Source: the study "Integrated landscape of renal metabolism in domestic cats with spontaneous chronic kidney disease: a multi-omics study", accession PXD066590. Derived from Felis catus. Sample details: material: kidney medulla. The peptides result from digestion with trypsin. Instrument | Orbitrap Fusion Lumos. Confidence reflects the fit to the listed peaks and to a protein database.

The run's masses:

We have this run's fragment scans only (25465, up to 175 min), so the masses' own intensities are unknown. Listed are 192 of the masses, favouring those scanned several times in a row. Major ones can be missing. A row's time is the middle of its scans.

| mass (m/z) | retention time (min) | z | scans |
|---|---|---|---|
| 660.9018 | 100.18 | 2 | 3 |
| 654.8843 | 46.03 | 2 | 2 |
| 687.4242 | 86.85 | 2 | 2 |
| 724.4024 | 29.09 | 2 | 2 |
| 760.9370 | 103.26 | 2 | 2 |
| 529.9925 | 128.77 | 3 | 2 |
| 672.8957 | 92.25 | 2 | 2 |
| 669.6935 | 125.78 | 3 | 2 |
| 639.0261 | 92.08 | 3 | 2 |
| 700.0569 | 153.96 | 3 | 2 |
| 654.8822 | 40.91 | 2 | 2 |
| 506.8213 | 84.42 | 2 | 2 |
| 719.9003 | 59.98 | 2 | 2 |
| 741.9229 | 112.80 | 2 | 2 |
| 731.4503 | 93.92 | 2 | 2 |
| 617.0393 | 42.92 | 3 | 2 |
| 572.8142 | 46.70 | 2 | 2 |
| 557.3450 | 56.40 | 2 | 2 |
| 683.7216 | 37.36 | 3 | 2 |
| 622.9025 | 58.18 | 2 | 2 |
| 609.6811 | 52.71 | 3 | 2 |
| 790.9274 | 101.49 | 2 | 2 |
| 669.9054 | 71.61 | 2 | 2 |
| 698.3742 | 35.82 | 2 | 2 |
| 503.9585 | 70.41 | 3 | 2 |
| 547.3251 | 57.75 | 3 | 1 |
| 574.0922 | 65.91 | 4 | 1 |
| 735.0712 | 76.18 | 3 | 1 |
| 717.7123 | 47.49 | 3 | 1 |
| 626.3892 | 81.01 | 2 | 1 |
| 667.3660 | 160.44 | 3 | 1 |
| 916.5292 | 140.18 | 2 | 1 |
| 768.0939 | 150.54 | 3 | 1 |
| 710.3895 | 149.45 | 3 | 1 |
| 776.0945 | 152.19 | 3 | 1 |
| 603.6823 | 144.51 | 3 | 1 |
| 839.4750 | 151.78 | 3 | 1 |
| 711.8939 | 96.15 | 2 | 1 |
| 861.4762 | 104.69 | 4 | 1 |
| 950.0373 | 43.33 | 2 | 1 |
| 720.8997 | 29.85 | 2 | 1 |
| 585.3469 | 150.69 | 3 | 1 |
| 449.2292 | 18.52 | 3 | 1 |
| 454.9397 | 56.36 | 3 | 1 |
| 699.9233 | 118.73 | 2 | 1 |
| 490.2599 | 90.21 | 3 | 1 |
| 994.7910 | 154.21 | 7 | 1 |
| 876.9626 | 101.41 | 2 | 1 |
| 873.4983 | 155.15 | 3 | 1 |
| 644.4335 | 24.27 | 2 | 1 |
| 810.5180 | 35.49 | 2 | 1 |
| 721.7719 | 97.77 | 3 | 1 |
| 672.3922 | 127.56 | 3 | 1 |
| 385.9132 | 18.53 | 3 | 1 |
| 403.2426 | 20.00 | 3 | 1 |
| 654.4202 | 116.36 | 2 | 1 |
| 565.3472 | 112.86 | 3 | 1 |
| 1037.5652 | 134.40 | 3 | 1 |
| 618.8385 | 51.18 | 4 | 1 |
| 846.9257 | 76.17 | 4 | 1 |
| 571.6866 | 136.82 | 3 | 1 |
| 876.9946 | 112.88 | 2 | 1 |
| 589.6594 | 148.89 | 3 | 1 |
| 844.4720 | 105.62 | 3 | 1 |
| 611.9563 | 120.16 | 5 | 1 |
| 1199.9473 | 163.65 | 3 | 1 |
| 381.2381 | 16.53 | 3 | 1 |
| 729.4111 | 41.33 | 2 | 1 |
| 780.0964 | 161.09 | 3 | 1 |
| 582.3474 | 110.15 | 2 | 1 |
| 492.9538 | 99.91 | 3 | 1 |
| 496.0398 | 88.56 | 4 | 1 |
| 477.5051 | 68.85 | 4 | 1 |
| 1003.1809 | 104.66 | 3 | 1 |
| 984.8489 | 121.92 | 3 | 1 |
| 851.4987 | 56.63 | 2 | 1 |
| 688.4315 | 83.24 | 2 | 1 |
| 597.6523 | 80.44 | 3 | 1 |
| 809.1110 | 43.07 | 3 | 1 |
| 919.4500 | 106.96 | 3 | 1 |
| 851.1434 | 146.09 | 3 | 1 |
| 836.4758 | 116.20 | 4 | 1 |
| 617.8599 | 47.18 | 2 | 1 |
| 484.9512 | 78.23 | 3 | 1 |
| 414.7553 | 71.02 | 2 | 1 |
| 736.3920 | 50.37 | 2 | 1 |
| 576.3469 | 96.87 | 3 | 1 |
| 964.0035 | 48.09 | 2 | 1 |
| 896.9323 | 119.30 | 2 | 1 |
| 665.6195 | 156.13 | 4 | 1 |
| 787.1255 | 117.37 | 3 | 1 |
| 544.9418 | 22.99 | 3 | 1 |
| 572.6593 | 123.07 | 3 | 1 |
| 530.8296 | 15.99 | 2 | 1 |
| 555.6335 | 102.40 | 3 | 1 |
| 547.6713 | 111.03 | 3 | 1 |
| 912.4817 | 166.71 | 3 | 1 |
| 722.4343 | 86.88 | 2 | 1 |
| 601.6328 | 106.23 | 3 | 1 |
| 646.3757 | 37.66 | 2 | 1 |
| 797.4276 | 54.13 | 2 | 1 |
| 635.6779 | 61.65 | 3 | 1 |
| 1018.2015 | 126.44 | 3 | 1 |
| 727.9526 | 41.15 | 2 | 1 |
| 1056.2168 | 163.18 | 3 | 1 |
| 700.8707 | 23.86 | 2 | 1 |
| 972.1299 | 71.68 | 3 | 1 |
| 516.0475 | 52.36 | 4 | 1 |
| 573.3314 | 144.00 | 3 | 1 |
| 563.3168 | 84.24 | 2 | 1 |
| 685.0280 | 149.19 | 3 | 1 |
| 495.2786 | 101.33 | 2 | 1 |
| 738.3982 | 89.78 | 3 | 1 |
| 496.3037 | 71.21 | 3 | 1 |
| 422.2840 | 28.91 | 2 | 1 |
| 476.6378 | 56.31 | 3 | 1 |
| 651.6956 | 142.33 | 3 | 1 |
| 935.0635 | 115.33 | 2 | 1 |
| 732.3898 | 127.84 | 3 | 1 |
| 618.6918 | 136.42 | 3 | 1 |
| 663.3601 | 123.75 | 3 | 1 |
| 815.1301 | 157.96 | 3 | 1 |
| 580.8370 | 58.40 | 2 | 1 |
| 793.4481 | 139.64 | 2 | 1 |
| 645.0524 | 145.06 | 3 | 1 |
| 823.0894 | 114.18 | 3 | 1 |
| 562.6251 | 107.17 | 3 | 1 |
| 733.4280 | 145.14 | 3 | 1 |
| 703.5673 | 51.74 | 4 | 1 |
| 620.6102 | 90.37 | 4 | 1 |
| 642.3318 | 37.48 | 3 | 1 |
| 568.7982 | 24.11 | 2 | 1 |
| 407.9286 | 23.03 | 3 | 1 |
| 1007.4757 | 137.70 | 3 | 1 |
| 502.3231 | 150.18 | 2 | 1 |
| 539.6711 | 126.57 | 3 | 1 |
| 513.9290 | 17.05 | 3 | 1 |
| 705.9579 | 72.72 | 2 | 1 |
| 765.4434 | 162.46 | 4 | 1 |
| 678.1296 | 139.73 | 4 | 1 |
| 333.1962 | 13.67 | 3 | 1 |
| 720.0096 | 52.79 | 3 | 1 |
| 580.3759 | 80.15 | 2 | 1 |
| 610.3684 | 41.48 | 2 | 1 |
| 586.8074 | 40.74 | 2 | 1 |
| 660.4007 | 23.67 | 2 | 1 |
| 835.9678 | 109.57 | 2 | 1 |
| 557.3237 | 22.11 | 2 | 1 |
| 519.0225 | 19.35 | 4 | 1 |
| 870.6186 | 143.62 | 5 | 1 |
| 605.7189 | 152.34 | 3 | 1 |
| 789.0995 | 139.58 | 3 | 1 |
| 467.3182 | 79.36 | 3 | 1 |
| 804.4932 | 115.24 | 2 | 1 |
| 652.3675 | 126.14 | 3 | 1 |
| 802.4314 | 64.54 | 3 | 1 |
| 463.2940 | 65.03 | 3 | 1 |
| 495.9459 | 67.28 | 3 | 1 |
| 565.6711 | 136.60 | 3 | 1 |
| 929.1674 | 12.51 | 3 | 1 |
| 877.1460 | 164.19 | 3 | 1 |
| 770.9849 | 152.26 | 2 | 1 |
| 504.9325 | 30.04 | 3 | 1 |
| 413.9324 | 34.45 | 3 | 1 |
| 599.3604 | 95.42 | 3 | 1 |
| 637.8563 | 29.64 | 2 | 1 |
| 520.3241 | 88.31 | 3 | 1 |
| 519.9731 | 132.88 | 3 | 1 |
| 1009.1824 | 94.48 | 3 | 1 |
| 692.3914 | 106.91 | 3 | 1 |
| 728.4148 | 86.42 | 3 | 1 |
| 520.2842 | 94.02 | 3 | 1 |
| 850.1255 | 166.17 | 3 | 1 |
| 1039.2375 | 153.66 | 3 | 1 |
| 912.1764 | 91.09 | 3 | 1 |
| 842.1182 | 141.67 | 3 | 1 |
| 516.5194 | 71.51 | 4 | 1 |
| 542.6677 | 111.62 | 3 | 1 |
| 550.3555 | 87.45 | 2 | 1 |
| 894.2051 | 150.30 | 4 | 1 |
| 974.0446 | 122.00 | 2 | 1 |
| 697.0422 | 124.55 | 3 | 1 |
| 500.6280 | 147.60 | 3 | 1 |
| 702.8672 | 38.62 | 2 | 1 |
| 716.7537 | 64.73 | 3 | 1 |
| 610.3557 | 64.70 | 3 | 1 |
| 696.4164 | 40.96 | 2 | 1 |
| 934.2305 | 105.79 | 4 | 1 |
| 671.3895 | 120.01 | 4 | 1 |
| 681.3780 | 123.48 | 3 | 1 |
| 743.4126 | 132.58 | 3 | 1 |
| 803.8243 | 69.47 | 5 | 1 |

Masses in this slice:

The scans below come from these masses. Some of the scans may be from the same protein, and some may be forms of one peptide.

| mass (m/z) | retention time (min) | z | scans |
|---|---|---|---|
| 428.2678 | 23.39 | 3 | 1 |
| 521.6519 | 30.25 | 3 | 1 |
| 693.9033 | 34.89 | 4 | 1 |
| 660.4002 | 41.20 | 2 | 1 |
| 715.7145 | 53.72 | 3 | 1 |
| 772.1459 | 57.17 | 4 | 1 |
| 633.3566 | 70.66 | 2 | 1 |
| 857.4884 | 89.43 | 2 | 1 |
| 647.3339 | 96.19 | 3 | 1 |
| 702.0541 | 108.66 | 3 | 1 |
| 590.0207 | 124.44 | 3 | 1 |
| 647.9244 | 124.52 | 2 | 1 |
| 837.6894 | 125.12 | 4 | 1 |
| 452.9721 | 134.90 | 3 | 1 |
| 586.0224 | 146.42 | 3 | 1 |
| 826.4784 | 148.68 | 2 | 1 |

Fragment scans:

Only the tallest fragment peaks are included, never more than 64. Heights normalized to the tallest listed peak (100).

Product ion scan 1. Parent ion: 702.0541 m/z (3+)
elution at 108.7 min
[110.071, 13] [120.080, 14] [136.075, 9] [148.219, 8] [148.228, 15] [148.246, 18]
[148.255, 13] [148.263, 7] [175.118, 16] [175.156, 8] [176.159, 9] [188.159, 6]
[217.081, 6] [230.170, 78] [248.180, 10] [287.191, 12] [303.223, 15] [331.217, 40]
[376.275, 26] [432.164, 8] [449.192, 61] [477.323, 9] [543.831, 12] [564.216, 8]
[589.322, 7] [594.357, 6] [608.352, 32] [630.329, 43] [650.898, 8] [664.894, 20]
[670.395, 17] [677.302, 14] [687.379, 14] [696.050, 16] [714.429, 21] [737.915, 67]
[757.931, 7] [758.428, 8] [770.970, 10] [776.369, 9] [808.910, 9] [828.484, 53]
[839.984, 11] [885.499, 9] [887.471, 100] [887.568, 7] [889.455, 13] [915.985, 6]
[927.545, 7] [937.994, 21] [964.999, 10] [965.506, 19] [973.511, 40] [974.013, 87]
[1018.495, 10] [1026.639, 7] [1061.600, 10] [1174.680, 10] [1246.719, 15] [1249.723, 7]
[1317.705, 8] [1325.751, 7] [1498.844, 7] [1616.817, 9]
Top candidate: [+229.1629]-TPSDVK[+229.1629]ELVLDNC[+57.0215]R
Match probability: 99%
Protein: Acidic leucine-rich nuclear phosphoprotein 32 family member (ANP32A, A0ABI7Z329)
Peak identities:
175.118	y1 +R
449.192	y3 +NC[+57.0215]
564.216	y4 +D
677.302	y5 +L
776.369	y6 +V
889.455	y7 +L
1018.495	y8 +E
737.915	y10++ +VK[+229.1629]
887.471	y13++ +PSD
331.217	b1 +[+229.1629]-T
630.329	b4 +PSD
543.831	b6++ +VK[+229.1629]
608.352	b7++ +E
664.894	b8++ +L
714.429	b9++ +V
770.970	b10++ +L
828.484	b11++ +D
885.499	b12++ +N
432.164	y3-NH3
303.223	a1
696.050	parent-H2O+++
230.170	intact tag

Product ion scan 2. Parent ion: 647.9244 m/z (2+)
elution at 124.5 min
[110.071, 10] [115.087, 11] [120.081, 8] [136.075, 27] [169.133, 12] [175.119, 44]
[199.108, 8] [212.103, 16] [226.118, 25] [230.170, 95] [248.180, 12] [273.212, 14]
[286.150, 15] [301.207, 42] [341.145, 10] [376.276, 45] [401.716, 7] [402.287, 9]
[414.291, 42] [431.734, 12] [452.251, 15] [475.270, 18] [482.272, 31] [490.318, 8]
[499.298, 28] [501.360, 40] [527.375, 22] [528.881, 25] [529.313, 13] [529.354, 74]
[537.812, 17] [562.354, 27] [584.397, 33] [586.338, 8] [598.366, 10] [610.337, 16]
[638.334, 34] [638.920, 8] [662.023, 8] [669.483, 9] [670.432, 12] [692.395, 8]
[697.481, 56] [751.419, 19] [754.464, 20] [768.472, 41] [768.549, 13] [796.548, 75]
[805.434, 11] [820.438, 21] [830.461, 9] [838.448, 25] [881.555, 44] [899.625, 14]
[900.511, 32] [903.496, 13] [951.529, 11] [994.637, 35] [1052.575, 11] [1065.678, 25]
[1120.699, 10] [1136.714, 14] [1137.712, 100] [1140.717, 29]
Top candidate: [+229.1629]-ALLGLVPVQR
Match probability: 99%
Protein: Anion exchange protein (SLC4A1, A0ABI7ZBZ1)
Peak identities:
175.119	y1 +R
499.298	y4 +PVQ
598.366	y5 +V
768.472	y7 +GL
881.555	y8 +L
994.637	y9 +L
301.207	b1 +[+229.1629]-A
414.291	b2 +L
527.375	b3 +L
584.397	b4 +G
697.481	b5 +L
796.548	b6 +V
286.150	y2-NH3
482.272	y4-NH3
273.212	a1
669.483	a5
768.549	a6
638.920	parent-H2O++
230.170	intact tag

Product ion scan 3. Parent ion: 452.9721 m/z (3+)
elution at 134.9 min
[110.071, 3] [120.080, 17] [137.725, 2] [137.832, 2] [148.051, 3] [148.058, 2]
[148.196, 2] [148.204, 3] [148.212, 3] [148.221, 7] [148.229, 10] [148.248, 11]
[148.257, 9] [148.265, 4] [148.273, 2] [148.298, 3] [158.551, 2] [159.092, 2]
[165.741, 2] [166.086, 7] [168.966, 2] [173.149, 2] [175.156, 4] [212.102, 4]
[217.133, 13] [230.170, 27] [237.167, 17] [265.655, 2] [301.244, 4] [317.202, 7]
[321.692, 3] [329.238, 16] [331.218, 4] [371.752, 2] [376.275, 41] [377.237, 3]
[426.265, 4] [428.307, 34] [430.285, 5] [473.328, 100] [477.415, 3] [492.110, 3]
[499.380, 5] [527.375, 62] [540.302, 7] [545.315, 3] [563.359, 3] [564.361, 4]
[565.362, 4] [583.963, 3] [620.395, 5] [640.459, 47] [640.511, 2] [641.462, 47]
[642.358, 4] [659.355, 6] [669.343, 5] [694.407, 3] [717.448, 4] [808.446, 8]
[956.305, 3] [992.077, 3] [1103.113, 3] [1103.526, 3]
Top candidate: [+229.1629]-VVVLPFPK[+229.1629]
Match probability: 99%
Protein: Cystatin fetuin-B-type domain-containing protein (FETUB, A0ABI7ZI23)
Peak identities:
376.275	y1 +K[+229.1629]
473.328	y2 +P
237.167	y2++
620.395	y3 +F
717.448	y4 +P
329.238	b1 +[+229.1629]-V
428.307	b2 +V
527.375	b3 +V
640.459	b4 +L
301.244	a1
499.380	a3
120.080	imm F
230.170	intact tag

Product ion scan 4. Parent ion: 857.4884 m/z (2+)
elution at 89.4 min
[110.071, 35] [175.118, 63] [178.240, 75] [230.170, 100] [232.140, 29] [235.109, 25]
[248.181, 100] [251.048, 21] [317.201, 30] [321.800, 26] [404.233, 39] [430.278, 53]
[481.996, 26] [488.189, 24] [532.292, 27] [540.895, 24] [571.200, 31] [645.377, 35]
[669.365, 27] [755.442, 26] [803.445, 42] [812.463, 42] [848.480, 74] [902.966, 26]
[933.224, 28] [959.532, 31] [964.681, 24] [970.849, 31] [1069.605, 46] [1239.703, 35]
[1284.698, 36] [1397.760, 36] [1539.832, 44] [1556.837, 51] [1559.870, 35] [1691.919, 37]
Top candidate: [+229.1629]-SSAGLGTVGPVEAAIR
Match probability: 99%
Protein: Uncharacterized protein (A0ABI8A9X9)
Peak identities:
175.118	y1 +R
430.278	y4 +AAI
755.442	y7 +PVE
812.463	y8 +G
1069.605	y11 +GTV
1239.703	y13 +GL
1397.760	y15 +SA
317.201	b1 +[+229.1629]-S
404.233	b2 +S
532.292	b4 +AG
645.377	b5 +L
803.445	b7 +GT
959.532	b9 +VG
1284.698	b12 +PVE
848.480	parent-H2O++
230.170	intact tag

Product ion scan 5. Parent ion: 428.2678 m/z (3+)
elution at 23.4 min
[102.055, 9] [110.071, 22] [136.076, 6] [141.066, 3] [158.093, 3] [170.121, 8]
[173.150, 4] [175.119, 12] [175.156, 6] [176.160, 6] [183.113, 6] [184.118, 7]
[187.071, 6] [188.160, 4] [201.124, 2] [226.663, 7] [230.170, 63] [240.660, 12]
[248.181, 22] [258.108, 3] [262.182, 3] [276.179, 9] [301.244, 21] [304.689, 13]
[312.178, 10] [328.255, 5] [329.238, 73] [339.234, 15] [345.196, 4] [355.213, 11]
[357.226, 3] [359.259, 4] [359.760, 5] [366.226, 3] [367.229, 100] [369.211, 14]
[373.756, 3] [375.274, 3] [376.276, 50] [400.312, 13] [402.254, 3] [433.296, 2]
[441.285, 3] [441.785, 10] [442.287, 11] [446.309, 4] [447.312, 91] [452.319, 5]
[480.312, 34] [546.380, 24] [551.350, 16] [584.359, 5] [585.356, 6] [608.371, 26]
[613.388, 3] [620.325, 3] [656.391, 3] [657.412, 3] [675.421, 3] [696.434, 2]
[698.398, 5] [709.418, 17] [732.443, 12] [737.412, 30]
Top candidate: [+229.1629]-HLAGEVAK[+229.1629]
Match probability: 99%
Protein: 26S proteasome non-ATPase regulatory subunit 2 (PSMD2, A0ABI7YNY0)
Peak identities:
376.276	y1 +K[+229.1629]
447.312	y2 +A
546.380	y3 +V
675.421	y4 +E
732.443	y5 +G
367.229	b1 +[+229.1629]-H
184.118	b1++
480.312	b2 +L
240.660	b2++
551.350	b3 +A
276.179	b3++
608.371	b4 +G
304.689	b4++
737.412	b5 +E
369.211	b5++
657.412	y4-H2O
339.234	a1
452.319	a2
709.418	a5
187.071	internal GE
258.108	internal AGE
102.055	imm E
110.071	imm H
230.170	intact tag

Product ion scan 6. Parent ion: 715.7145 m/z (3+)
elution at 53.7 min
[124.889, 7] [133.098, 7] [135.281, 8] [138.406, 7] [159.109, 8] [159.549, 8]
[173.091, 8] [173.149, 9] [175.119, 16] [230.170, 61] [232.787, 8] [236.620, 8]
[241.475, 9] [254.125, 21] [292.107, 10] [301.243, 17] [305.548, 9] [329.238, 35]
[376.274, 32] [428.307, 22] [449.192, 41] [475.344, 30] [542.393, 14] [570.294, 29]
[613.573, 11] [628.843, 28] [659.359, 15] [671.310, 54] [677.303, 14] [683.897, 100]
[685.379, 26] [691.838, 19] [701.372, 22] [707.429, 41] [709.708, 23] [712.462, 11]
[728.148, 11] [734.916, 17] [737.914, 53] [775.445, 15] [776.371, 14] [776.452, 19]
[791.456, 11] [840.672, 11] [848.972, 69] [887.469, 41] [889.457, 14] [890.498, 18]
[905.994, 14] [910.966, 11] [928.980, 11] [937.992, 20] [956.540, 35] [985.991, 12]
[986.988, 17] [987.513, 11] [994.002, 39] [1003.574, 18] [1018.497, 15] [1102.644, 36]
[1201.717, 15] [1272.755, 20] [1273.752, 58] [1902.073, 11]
Against scan 1, the neutral mass is about 40.98 Da heavier. Shared peaks include scan 1's y1, y3, y5, y6, y7, y8, y10++ and y13++. Moved by the same mass, divided by the ion's charge: scan 1's b4 to 671.310 (b6 here), b7++ to 628.843 (b9++ here), b8++ to 685.379 (b10++ here), b9++ to 734.916 (b11++ here), b10++ to 791.456 (b12++ here).
Top candidate: NRTPSDVK[+229.1629]ELVLDNC[+57.0215]R
Match probability: 99%
Protein: Acidic leucine-rich nuclear phosphoprotein 32 family member (ANP32A, A0ABI7Z329)
Peak identities:
175.119	y1 +R
449.192	y3 +NC[+57.0215]
677.303	y5 +LD
776.371	y6 +V
889.457	y7 +L
1018.497	y8 +E
737.914	y10++ +VK[+229.1629]
887.469	y13++ +PSD
937.992	y14++ +T
671.310	b6
628.843	b9++ +VK[+229.1629]E
685.379	b10++ +L
734.916	b11++ +V
791.456	b12++ +L
848.972	b13++ +D
905.994	b14++ +N
928.980	y14-H2O++
254.125	b2-NH3
709.708	parent-H2O+++
230.170	intact tag

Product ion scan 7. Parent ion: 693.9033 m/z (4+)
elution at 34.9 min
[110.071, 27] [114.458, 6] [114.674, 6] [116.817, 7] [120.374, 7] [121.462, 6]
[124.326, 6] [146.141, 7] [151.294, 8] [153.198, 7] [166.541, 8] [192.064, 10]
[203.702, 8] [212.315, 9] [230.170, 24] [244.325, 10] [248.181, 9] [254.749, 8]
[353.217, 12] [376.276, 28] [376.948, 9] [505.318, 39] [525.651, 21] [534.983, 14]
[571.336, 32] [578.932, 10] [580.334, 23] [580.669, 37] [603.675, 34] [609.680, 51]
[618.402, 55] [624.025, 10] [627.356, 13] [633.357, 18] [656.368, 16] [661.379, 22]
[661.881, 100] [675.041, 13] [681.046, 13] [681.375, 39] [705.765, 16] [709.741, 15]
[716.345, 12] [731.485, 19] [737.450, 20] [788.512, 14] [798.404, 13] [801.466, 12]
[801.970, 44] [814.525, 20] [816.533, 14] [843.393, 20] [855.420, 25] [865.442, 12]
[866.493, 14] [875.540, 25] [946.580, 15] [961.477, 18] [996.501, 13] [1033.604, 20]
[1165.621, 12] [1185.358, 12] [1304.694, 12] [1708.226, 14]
Top candidate: [+229.1629]-K[+229.1629]GEK[+229.1629]DVEEHSASGILEK[+229.1629]
Match probability: 99%
Protein: Anion exchange protein (SLC4A1, A0ABI7ZBZ1)
Peak identities:
376.276	y1 +K[+229.1629]
505.318	y2 +E
618.402	y3 +L
731.485	y4 +I
788.512	y5 +G
875.540	y6 +S
946.580	y7 +A
1033.604	y8 +S
737.450	b7++
801.970	b8++ +E
534.983	b8+++
580.669	b9+++ +H
609.680	b10+++ +S
633.357	b11+++ +A
681.375	b13+++ +SG
110.071	imm H
230.170	intact tag

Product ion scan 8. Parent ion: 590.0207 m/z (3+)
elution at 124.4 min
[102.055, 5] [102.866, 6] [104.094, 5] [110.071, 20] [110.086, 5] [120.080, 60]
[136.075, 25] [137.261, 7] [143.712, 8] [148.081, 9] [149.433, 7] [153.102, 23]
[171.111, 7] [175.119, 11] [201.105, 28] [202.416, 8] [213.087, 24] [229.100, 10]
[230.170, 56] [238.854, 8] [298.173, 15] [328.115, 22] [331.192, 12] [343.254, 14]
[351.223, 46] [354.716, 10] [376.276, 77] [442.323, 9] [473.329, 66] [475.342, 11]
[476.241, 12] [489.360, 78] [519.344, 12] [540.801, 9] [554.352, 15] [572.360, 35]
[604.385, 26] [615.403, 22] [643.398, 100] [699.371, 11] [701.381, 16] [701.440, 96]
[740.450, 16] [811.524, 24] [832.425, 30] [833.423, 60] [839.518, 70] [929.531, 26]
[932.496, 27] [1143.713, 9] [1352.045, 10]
Top candidate: [+229.1629]-LQTAPVPMPDLK[+229.1629]
Match probability: 99%
Protein: Microtubule-associated protein (MAPT, A0ABI7XG37)
Peak identities:
376.276	y1 +K[+229.1629]
489.360	y2 +L
604.385	y3 +D
701.440	y4 +P
351.223	y4++
929.531	y6 +PM
343.254	b1 +[+229.1629]-L
572.360	b3 +QT
643.398	b4 +A
740.450	b5 +P
839.518	b6 +V
554.352	b3-H2O
615.403	a4
811.524	a6
201.105	internal PM-CO
213.087	internal PD
229.100	internal PM
230.170	intact tag

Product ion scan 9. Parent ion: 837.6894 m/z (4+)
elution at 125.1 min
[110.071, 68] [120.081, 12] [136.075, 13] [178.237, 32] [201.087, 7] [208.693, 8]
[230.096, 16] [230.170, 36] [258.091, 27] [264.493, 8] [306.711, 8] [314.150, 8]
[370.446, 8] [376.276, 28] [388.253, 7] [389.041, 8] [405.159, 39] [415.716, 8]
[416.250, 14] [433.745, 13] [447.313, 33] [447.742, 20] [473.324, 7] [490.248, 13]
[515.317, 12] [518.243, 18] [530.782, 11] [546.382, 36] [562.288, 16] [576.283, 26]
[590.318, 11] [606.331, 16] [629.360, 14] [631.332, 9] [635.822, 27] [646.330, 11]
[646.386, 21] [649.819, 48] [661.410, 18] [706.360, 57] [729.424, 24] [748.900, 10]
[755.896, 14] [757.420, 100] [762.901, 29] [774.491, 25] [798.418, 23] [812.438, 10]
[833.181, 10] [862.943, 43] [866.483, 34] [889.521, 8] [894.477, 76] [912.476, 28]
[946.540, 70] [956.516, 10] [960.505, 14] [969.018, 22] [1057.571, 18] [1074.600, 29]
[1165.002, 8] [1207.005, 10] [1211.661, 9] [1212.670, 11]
Top candidate: [+229.1629]-WVGGQHPC[+57.0215]FIIAEIGQNHQGDLDVAK[+229.1629]
Match probability: 99%
Protein: AFP-like domain-containing protein (NANS, A0ABI7WSV0)
Peak identities:
376.276	y1 +K[+229.1629]
447.313	y2 +A
546.382	y3 +V
661.410	y4 +D
774.491	y5 +L
889.521	y6 +D
946.540	y7 +G
1074.600	y8 +Q
1211.661	y9 +H
606.331	y9++
755.896	y12++ +GQN
812.438	y13++ +I
912.476	y15++ +AE
969.018	y16++ +I
416.250	b1 +[+229.1629]-W
515.317	b2 +V
629.360	b4 +GG
757.420	b5 +Q
894.477	b6 +H
447.742	b6++
576.283	b8++ +PC[+57.0215]
649.819	b9++ +F
706.360	b10++ +I
762.901	b11++ +I
798.418	b12++ +A
862.943	b13++ +E
1057.571	y8-NH3
960.505	y16-NH3++
388.253	a1
729.424	a5
866.483	a6
833.181	parent-H2O++++
201.087	internal AE
230.096	internal PC[+57.0215]-CO
258.091	internal PC[+57.0215]
405.159	internal PC[+57.0215]F
518.243	internal PC[+57.0215]FI
110.071	imm H
120.081	imm F
230.170	intact tag
1212.670	y9 M+1

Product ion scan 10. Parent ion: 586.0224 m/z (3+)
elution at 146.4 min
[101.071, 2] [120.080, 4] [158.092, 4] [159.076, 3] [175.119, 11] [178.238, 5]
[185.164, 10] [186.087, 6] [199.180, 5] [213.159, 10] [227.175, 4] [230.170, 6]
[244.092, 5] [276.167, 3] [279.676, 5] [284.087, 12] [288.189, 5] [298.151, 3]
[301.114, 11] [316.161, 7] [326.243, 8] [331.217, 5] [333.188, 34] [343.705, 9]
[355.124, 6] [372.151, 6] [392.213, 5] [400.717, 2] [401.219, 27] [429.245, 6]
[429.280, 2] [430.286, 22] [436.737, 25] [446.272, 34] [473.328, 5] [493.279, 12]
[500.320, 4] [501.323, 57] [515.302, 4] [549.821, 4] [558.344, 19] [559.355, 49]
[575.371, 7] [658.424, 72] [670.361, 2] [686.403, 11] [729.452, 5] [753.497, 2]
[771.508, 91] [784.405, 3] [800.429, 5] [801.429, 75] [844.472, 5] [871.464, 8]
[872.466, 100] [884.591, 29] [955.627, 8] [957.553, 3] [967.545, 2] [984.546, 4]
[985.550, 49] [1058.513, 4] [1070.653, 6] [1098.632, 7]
Top candidate: [+229.1629]-TVAGQDAIIVLLGTR
Match probability: 99%
Protein: NAD(P)-binding domain-containing protein (BLVRB, A0ABI8AMX9)
Peak identities:
175.119	y1 +R
276.167	y2 +T
333.188	y3 +G
446.272	y4 +L
559.355	y5 +L
658.424	y6 +V
771.508	y7 +I
884.591	y8 +I
955.627	y9 +A
1070.653	y10 +D
331.217	b1 +[+229.1629]-T
430.286	b2 +V
501.323	b3 +A
558.344	b4 +G
686.403	b5 +Q
801.429	b6 +D
872.466	b7 +A
985.550	b8 +I
1098.632	b9 +I
158.092	y1-NH3
316.161	y3-NH3
429.245	y4-NH3
753.497	y7-H2O
784.405	b6-NH3
967.545	b8-H2O
473.328	a3
844.472	a7
957.553	a8
159.076	internal GT
185.164	internal IV-CO
186.087	internal GQ
199.180	internal II-CO
213.159	internal IV
227.175	internal II
244.092	internal QD
301.114	internal GQD
326.243	internal IIV
372.151	internal AGQD
101.071	imm Q
230.170	intact tag

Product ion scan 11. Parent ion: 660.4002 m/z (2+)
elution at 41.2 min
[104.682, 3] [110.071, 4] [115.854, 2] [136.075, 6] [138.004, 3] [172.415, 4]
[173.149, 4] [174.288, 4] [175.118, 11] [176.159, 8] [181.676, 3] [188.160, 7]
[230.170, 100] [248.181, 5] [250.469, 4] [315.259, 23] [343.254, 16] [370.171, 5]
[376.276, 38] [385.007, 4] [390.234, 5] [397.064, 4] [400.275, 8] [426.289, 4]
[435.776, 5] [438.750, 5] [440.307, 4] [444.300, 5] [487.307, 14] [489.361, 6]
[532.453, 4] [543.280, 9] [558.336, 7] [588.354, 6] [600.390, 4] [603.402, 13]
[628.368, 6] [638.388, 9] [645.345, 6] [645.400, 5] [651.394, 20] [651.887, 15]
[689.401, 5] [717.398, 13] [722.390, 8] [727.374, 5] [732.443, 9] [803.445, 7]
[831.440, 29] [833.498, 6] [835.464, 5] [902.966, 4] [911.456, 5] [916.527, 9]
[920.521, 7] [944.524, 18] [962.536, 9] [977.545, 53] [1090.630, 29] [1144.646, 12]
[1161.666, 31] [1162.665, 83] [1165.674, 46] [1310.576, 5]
Top candidate: [+229.1629]-IGSTENLK[+229.1629]
Match probability: 99%
Protein: Microtubule-associated protein (MAPT, A0ABI7XG37)
Peak identities:
376.276	y1 +K[+229.1629]
489.361	y2 +L
603.402	y3 +N
732.443	y4 +E
833.498	y5 +T
920.521	y6 +S
977.545	y7 +G
343.254	b1 +[+229.1629]-I
400.275	b2 +G
487.307	b3 +S
588.354	b4 +T
717.398	b5 +E
831.440	b6 +N
944.524	b7 +L
315.259	a1
689.401	a5
803.445	a6
916.527	a7
651.394	parent-H2O++
651.887	parent-NH3++
230.170	intact tag

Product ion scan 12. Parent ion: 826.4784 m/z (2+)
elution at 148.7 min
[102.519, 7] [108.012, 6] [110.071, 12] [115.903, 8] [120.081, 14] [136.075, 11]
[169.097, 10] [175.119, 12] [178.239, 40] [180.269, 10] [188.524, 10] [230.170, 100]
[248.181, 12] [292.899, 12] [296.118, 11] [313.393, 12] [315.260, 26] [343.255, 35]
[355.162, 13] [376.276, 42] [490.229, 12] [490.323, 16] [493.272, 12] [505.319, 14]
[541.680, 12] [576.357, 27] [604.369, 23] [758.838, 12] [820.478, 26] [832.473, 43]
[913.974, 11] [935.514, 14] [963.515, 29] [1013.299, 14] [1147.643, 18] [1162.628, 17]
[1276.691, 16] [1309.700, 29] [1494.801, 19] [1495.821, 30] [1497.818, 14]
Top candidate: [+229.1629]-IFGGLDMLAEK[+229.1629]
Match probability: 99%
Protein: a variant or close relative of Acidic leucine-rich nuclear phosphoprotein 32 family member (ANP32A, A0ABI7Z329)
Peak identities:
376.276	y1 +K[+229.1629]
505.319	y2 +E
576.357	y3 +A
820.478	y5 +ML
935.514	y6 +D
1162.628	y9 +GGL
1309.700	y10 +F
343.255	b1 +[+229.1629]-I
490.323	b2 +F
604.369	b4 +GG
832.473	b6 +LD
963.515	b7 +M
1147.643	b9 +LA
1276.691	b10 +E
315.260	a1
120.081	imm F
230.170	intact tag

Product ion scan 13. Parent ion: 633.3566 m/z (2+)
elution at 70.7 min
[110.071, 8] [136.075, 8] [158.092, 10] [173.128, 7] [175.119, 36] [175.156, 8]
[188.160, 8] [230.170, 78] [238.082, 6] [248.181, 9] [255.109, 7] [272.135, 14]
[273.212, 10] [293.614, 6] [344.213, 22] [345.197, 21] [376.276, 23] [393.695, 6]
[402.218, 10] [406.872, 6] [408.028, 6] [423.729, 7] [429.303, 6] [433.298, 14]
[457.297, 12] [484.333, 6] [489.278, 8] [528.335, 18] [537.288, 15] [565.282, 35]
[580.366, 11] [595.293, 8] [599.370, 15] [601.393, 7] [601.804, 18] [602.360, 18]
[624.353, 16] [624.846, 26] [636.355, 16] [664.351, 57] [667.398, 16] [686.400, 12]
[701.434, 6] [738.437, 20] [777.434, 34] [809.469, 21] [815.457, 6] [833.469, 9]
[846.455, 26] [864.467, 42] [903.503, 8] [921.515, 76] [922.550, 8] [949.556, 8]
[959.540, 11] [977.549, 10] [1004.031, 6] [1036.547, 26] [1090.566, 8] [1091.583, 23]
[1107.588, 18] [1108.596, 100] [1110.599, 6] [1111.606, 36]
Top candidate: [+229.1629]-DGYVLSLNR
Match probability: 99%
Protein: Cystatin fetuin-B-type domain-containing protein (FETUB, A0ABI7ZI23)
Peak identities:
175.119	y1 +R
489.278	y4 +SLN
602.360	y5 +L
701.434	y6 +V
921.515	y8 +GY
345.197	b1 +[+229.1629]-D
402.218	b2 +G
565.282	b3 +Y
664.351	b4 +V
777.434	b5 +L
864.467	b6 +S
977.549	b7 +L
1091.583	b8 +N
158.092	y1-NH3
272.135	y2-NH3
903.503	y8-H2O
846.455	b6-H2O
959.540	b7-H2O
537.288	a3
636.355	a4
949.556	a7
624.353	parent-H2O++
624.846	parent-NH3++
136.075	imm Y
230.170	intact tag

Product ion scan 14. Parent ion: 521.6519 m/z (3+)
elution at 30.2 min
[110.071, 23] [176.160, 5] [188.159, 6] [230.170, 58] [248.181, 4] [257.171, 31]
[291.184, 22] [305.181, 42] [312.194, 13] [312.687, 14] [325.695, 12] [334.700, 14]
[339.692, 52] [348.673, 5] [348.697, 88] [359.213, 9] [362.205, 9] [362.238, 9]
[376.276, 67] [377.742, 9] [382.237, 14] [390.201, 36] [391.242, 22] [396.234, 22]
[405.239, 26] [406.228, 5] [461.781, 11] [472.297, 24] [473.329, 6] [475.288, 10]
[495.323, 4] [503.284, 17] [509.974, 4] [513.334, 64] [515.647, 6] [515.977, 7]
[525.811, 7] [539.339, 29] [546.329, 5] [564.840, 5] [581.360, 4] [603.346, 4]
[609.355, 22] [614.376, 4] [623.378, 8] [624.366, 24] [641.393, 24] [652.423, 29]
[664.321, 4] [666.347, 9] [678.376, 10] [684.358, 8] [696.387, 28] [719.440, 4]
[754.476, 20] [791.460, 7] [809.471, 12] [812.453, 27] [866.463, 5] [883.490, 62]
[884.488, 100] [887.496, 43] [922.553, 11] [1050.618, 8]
Top candidate: [+229.1629]-EHLISLQHK[+229.1629]
Match probability: 75%
Competing matches: none of these 25%
Peak identities:
376.276	y1 +K[+229.1629]
513.334	y2 +H
257.171	y2++
641.393	y3 +Q
754.476	y4 +L
377.742	y4++
359.213	b1 +[+229.1629]-E
609.355	b3 +HL
305.181	b3++
809.471	b5 +IS
405.239	b5++
922.553	b6 +L
461.781	b6++
1050.618	b7 +Q
525.811	b7++
495.323	y2-H2O
623.378	y3-H2O
624.366	y3-NH3
312.687	y3-NH3++
791.460	b5-H2O
396.234	b5-H2O++
581.360	a3
515.647	parent-H2O+++
515.977	parent-NH3+++
110.071	imm H
230.170	intact tag

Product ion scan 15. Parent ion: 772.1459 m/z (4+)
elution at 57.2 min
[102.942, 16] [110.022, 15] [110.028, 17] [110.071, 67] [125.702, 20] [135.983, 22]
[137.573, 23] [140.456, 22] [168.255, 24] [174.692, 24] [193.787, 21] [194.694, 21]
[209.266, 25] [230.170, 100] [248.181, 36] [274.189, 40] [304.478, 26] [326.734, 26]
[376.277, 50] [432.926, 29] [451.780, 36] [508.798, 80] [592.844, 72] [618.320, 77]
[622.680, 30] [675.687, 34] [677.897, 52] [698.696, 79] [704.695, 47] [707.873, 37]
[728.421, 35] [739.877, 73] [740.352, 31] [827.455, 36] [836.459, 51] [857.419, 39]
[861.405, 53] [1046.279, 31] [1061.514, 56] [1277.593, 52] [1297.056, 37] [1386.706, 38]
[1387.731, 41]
Top candidate: [+229.1629]-K[+229.1629]WENPALGTESHTDSLQN[+0.9840]GSAEVR
Match probability: 98%
Protein: LIM zinc-binding domain-containing protein (LIMA1, A0ABI8ABU0)
Peak identities:
274.189	y2 +VR
618.320	y6
861.405	y8 +QN[+0.9840]
1061.514	y10 +SL
1277.593	y12 +TD
451.780	b3++ +[+229.1629]-K[+229.1629]WE
508.798	b4++ +N
592.844	b6++ +PA
677.897	b8++ +LG
728.421	b9++ +T
836.459	b11++ +ES
675.687	b14+++ +HTD
704.695	b15+++ +S
827.455	b11-H2O++
110.071	imm H
230.170	intact tag

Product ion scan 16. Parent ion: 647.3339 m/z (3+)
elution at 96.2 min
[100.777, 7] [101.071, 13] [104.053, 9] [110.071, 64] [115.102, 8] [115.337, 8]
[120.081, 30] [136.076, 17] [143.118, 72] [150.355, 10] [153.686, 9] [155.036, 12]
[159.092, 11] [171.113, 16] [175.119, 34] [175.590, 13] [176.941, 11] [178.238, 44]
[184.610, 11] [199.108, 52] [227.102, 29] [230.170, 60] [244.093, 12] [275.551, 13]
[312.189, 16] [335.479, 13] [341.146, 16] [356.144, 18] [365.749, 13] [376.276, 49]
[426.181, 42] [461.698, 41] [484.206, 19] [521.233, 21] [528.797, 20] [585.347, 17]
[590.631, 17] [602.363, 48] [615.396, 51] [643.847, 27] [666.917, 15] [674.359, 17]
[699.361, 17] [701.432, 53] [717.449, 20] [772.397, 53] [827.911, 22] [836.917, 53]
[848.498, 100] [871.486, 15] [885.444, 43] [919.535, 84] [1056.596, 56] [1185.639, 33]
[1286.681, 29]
Top candidate: none found

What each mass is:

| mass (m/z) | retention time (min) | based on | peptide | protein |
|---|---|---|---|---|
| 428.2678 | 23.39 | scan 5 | [+229.1629]-HLAGEVAK[+229.1629] | PSMD2 |
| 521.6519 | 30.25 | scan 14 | [+229.1629]-EHLISLQHK[+229.1629] (uncertain) | - |
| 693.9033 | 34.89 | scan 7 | [+229.1629]-K[+229.1629]GEK[+229.1629]DVEEHSASGILEK[+229.1629] | SLC4A1 |
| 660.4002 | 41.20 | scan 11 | [+229.1629]-IGSTENLK[+229.1629] | MAPT |
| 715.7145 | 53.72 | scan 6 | NRTPSDVK[+229.1629]ELVLDNC[+57.0215]R | ANP32A |
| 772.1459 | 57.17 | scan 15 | [+229.1629]-K[+229.1629]WENPALGTESHTDSLQN[+0.9840]GSAEVR | LIMA1 |
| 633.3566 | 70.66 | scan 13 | [+229.1629]-DGYVLSLNR | FETUB |
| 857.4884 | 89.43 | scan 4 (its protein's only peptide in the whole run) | [+229.1629]-SSAGLGTVGPVEAAIR | Uncharacterized protein (A0ABI8A9X9) (rests on one peptide) |
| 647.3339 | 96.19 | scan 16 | no label | - |
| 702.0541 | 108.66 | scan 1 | [+229.1629]-TPSDVK[+229.1629]ELVLDNC[+57.0215]R | ANP32A |
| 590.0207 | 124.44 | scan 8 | [+229.1629]-LQTAPVPMPDLK[+229.1629] | MAPT |
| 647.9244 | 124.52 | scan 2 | [+229.1629]-ALLGLVPVQR | SLC4A1 |
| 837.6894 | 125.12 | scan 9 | [+229.1629]-WVGGQHPC[+57.0215]FIIAEIGQNHQGDLDVAK[+229.1629] | NANS |
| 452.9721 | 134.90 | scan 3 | [+229.1629]-VVVLPFPK[+229.1629] | FETUB |
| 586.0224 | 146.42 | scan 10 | [+229.1629]-TVAGQDAIIVLLGTR | BLVRB |
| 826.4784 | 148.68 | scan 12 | [+229.1629]-IFGGLDMLAEK[+229.1629] | a variant or close relative of ANP32A |

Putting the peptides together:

- Scans 1, 6 and 12: 3 peptides of Acidic leucine-rich nuclear phosphoprotein 32 family member (ANP32A, A0ABI7Z329) or of its close relatives.
- Scans 2 and 7: 2 peptides of Anion exchange protein (SLC4A1, A0ABI7ZBZ1). These scans cover residues 240-256 and 375-384 of its 960 residues.
- Scans 3 and 13: 2 peptides of Cystatin fetuin-B-type domain-containing protein (FETUB, A0ABI7ZI23). These scans cover residues 97-105 and 394-401 of its 423 residues.
- Scans 8 and 11: 2 peptides of Microtubule-associated protein (MAPT, A0ABI7XG37). These scans cover residues 637-648 and 654-661 of its 835 residues.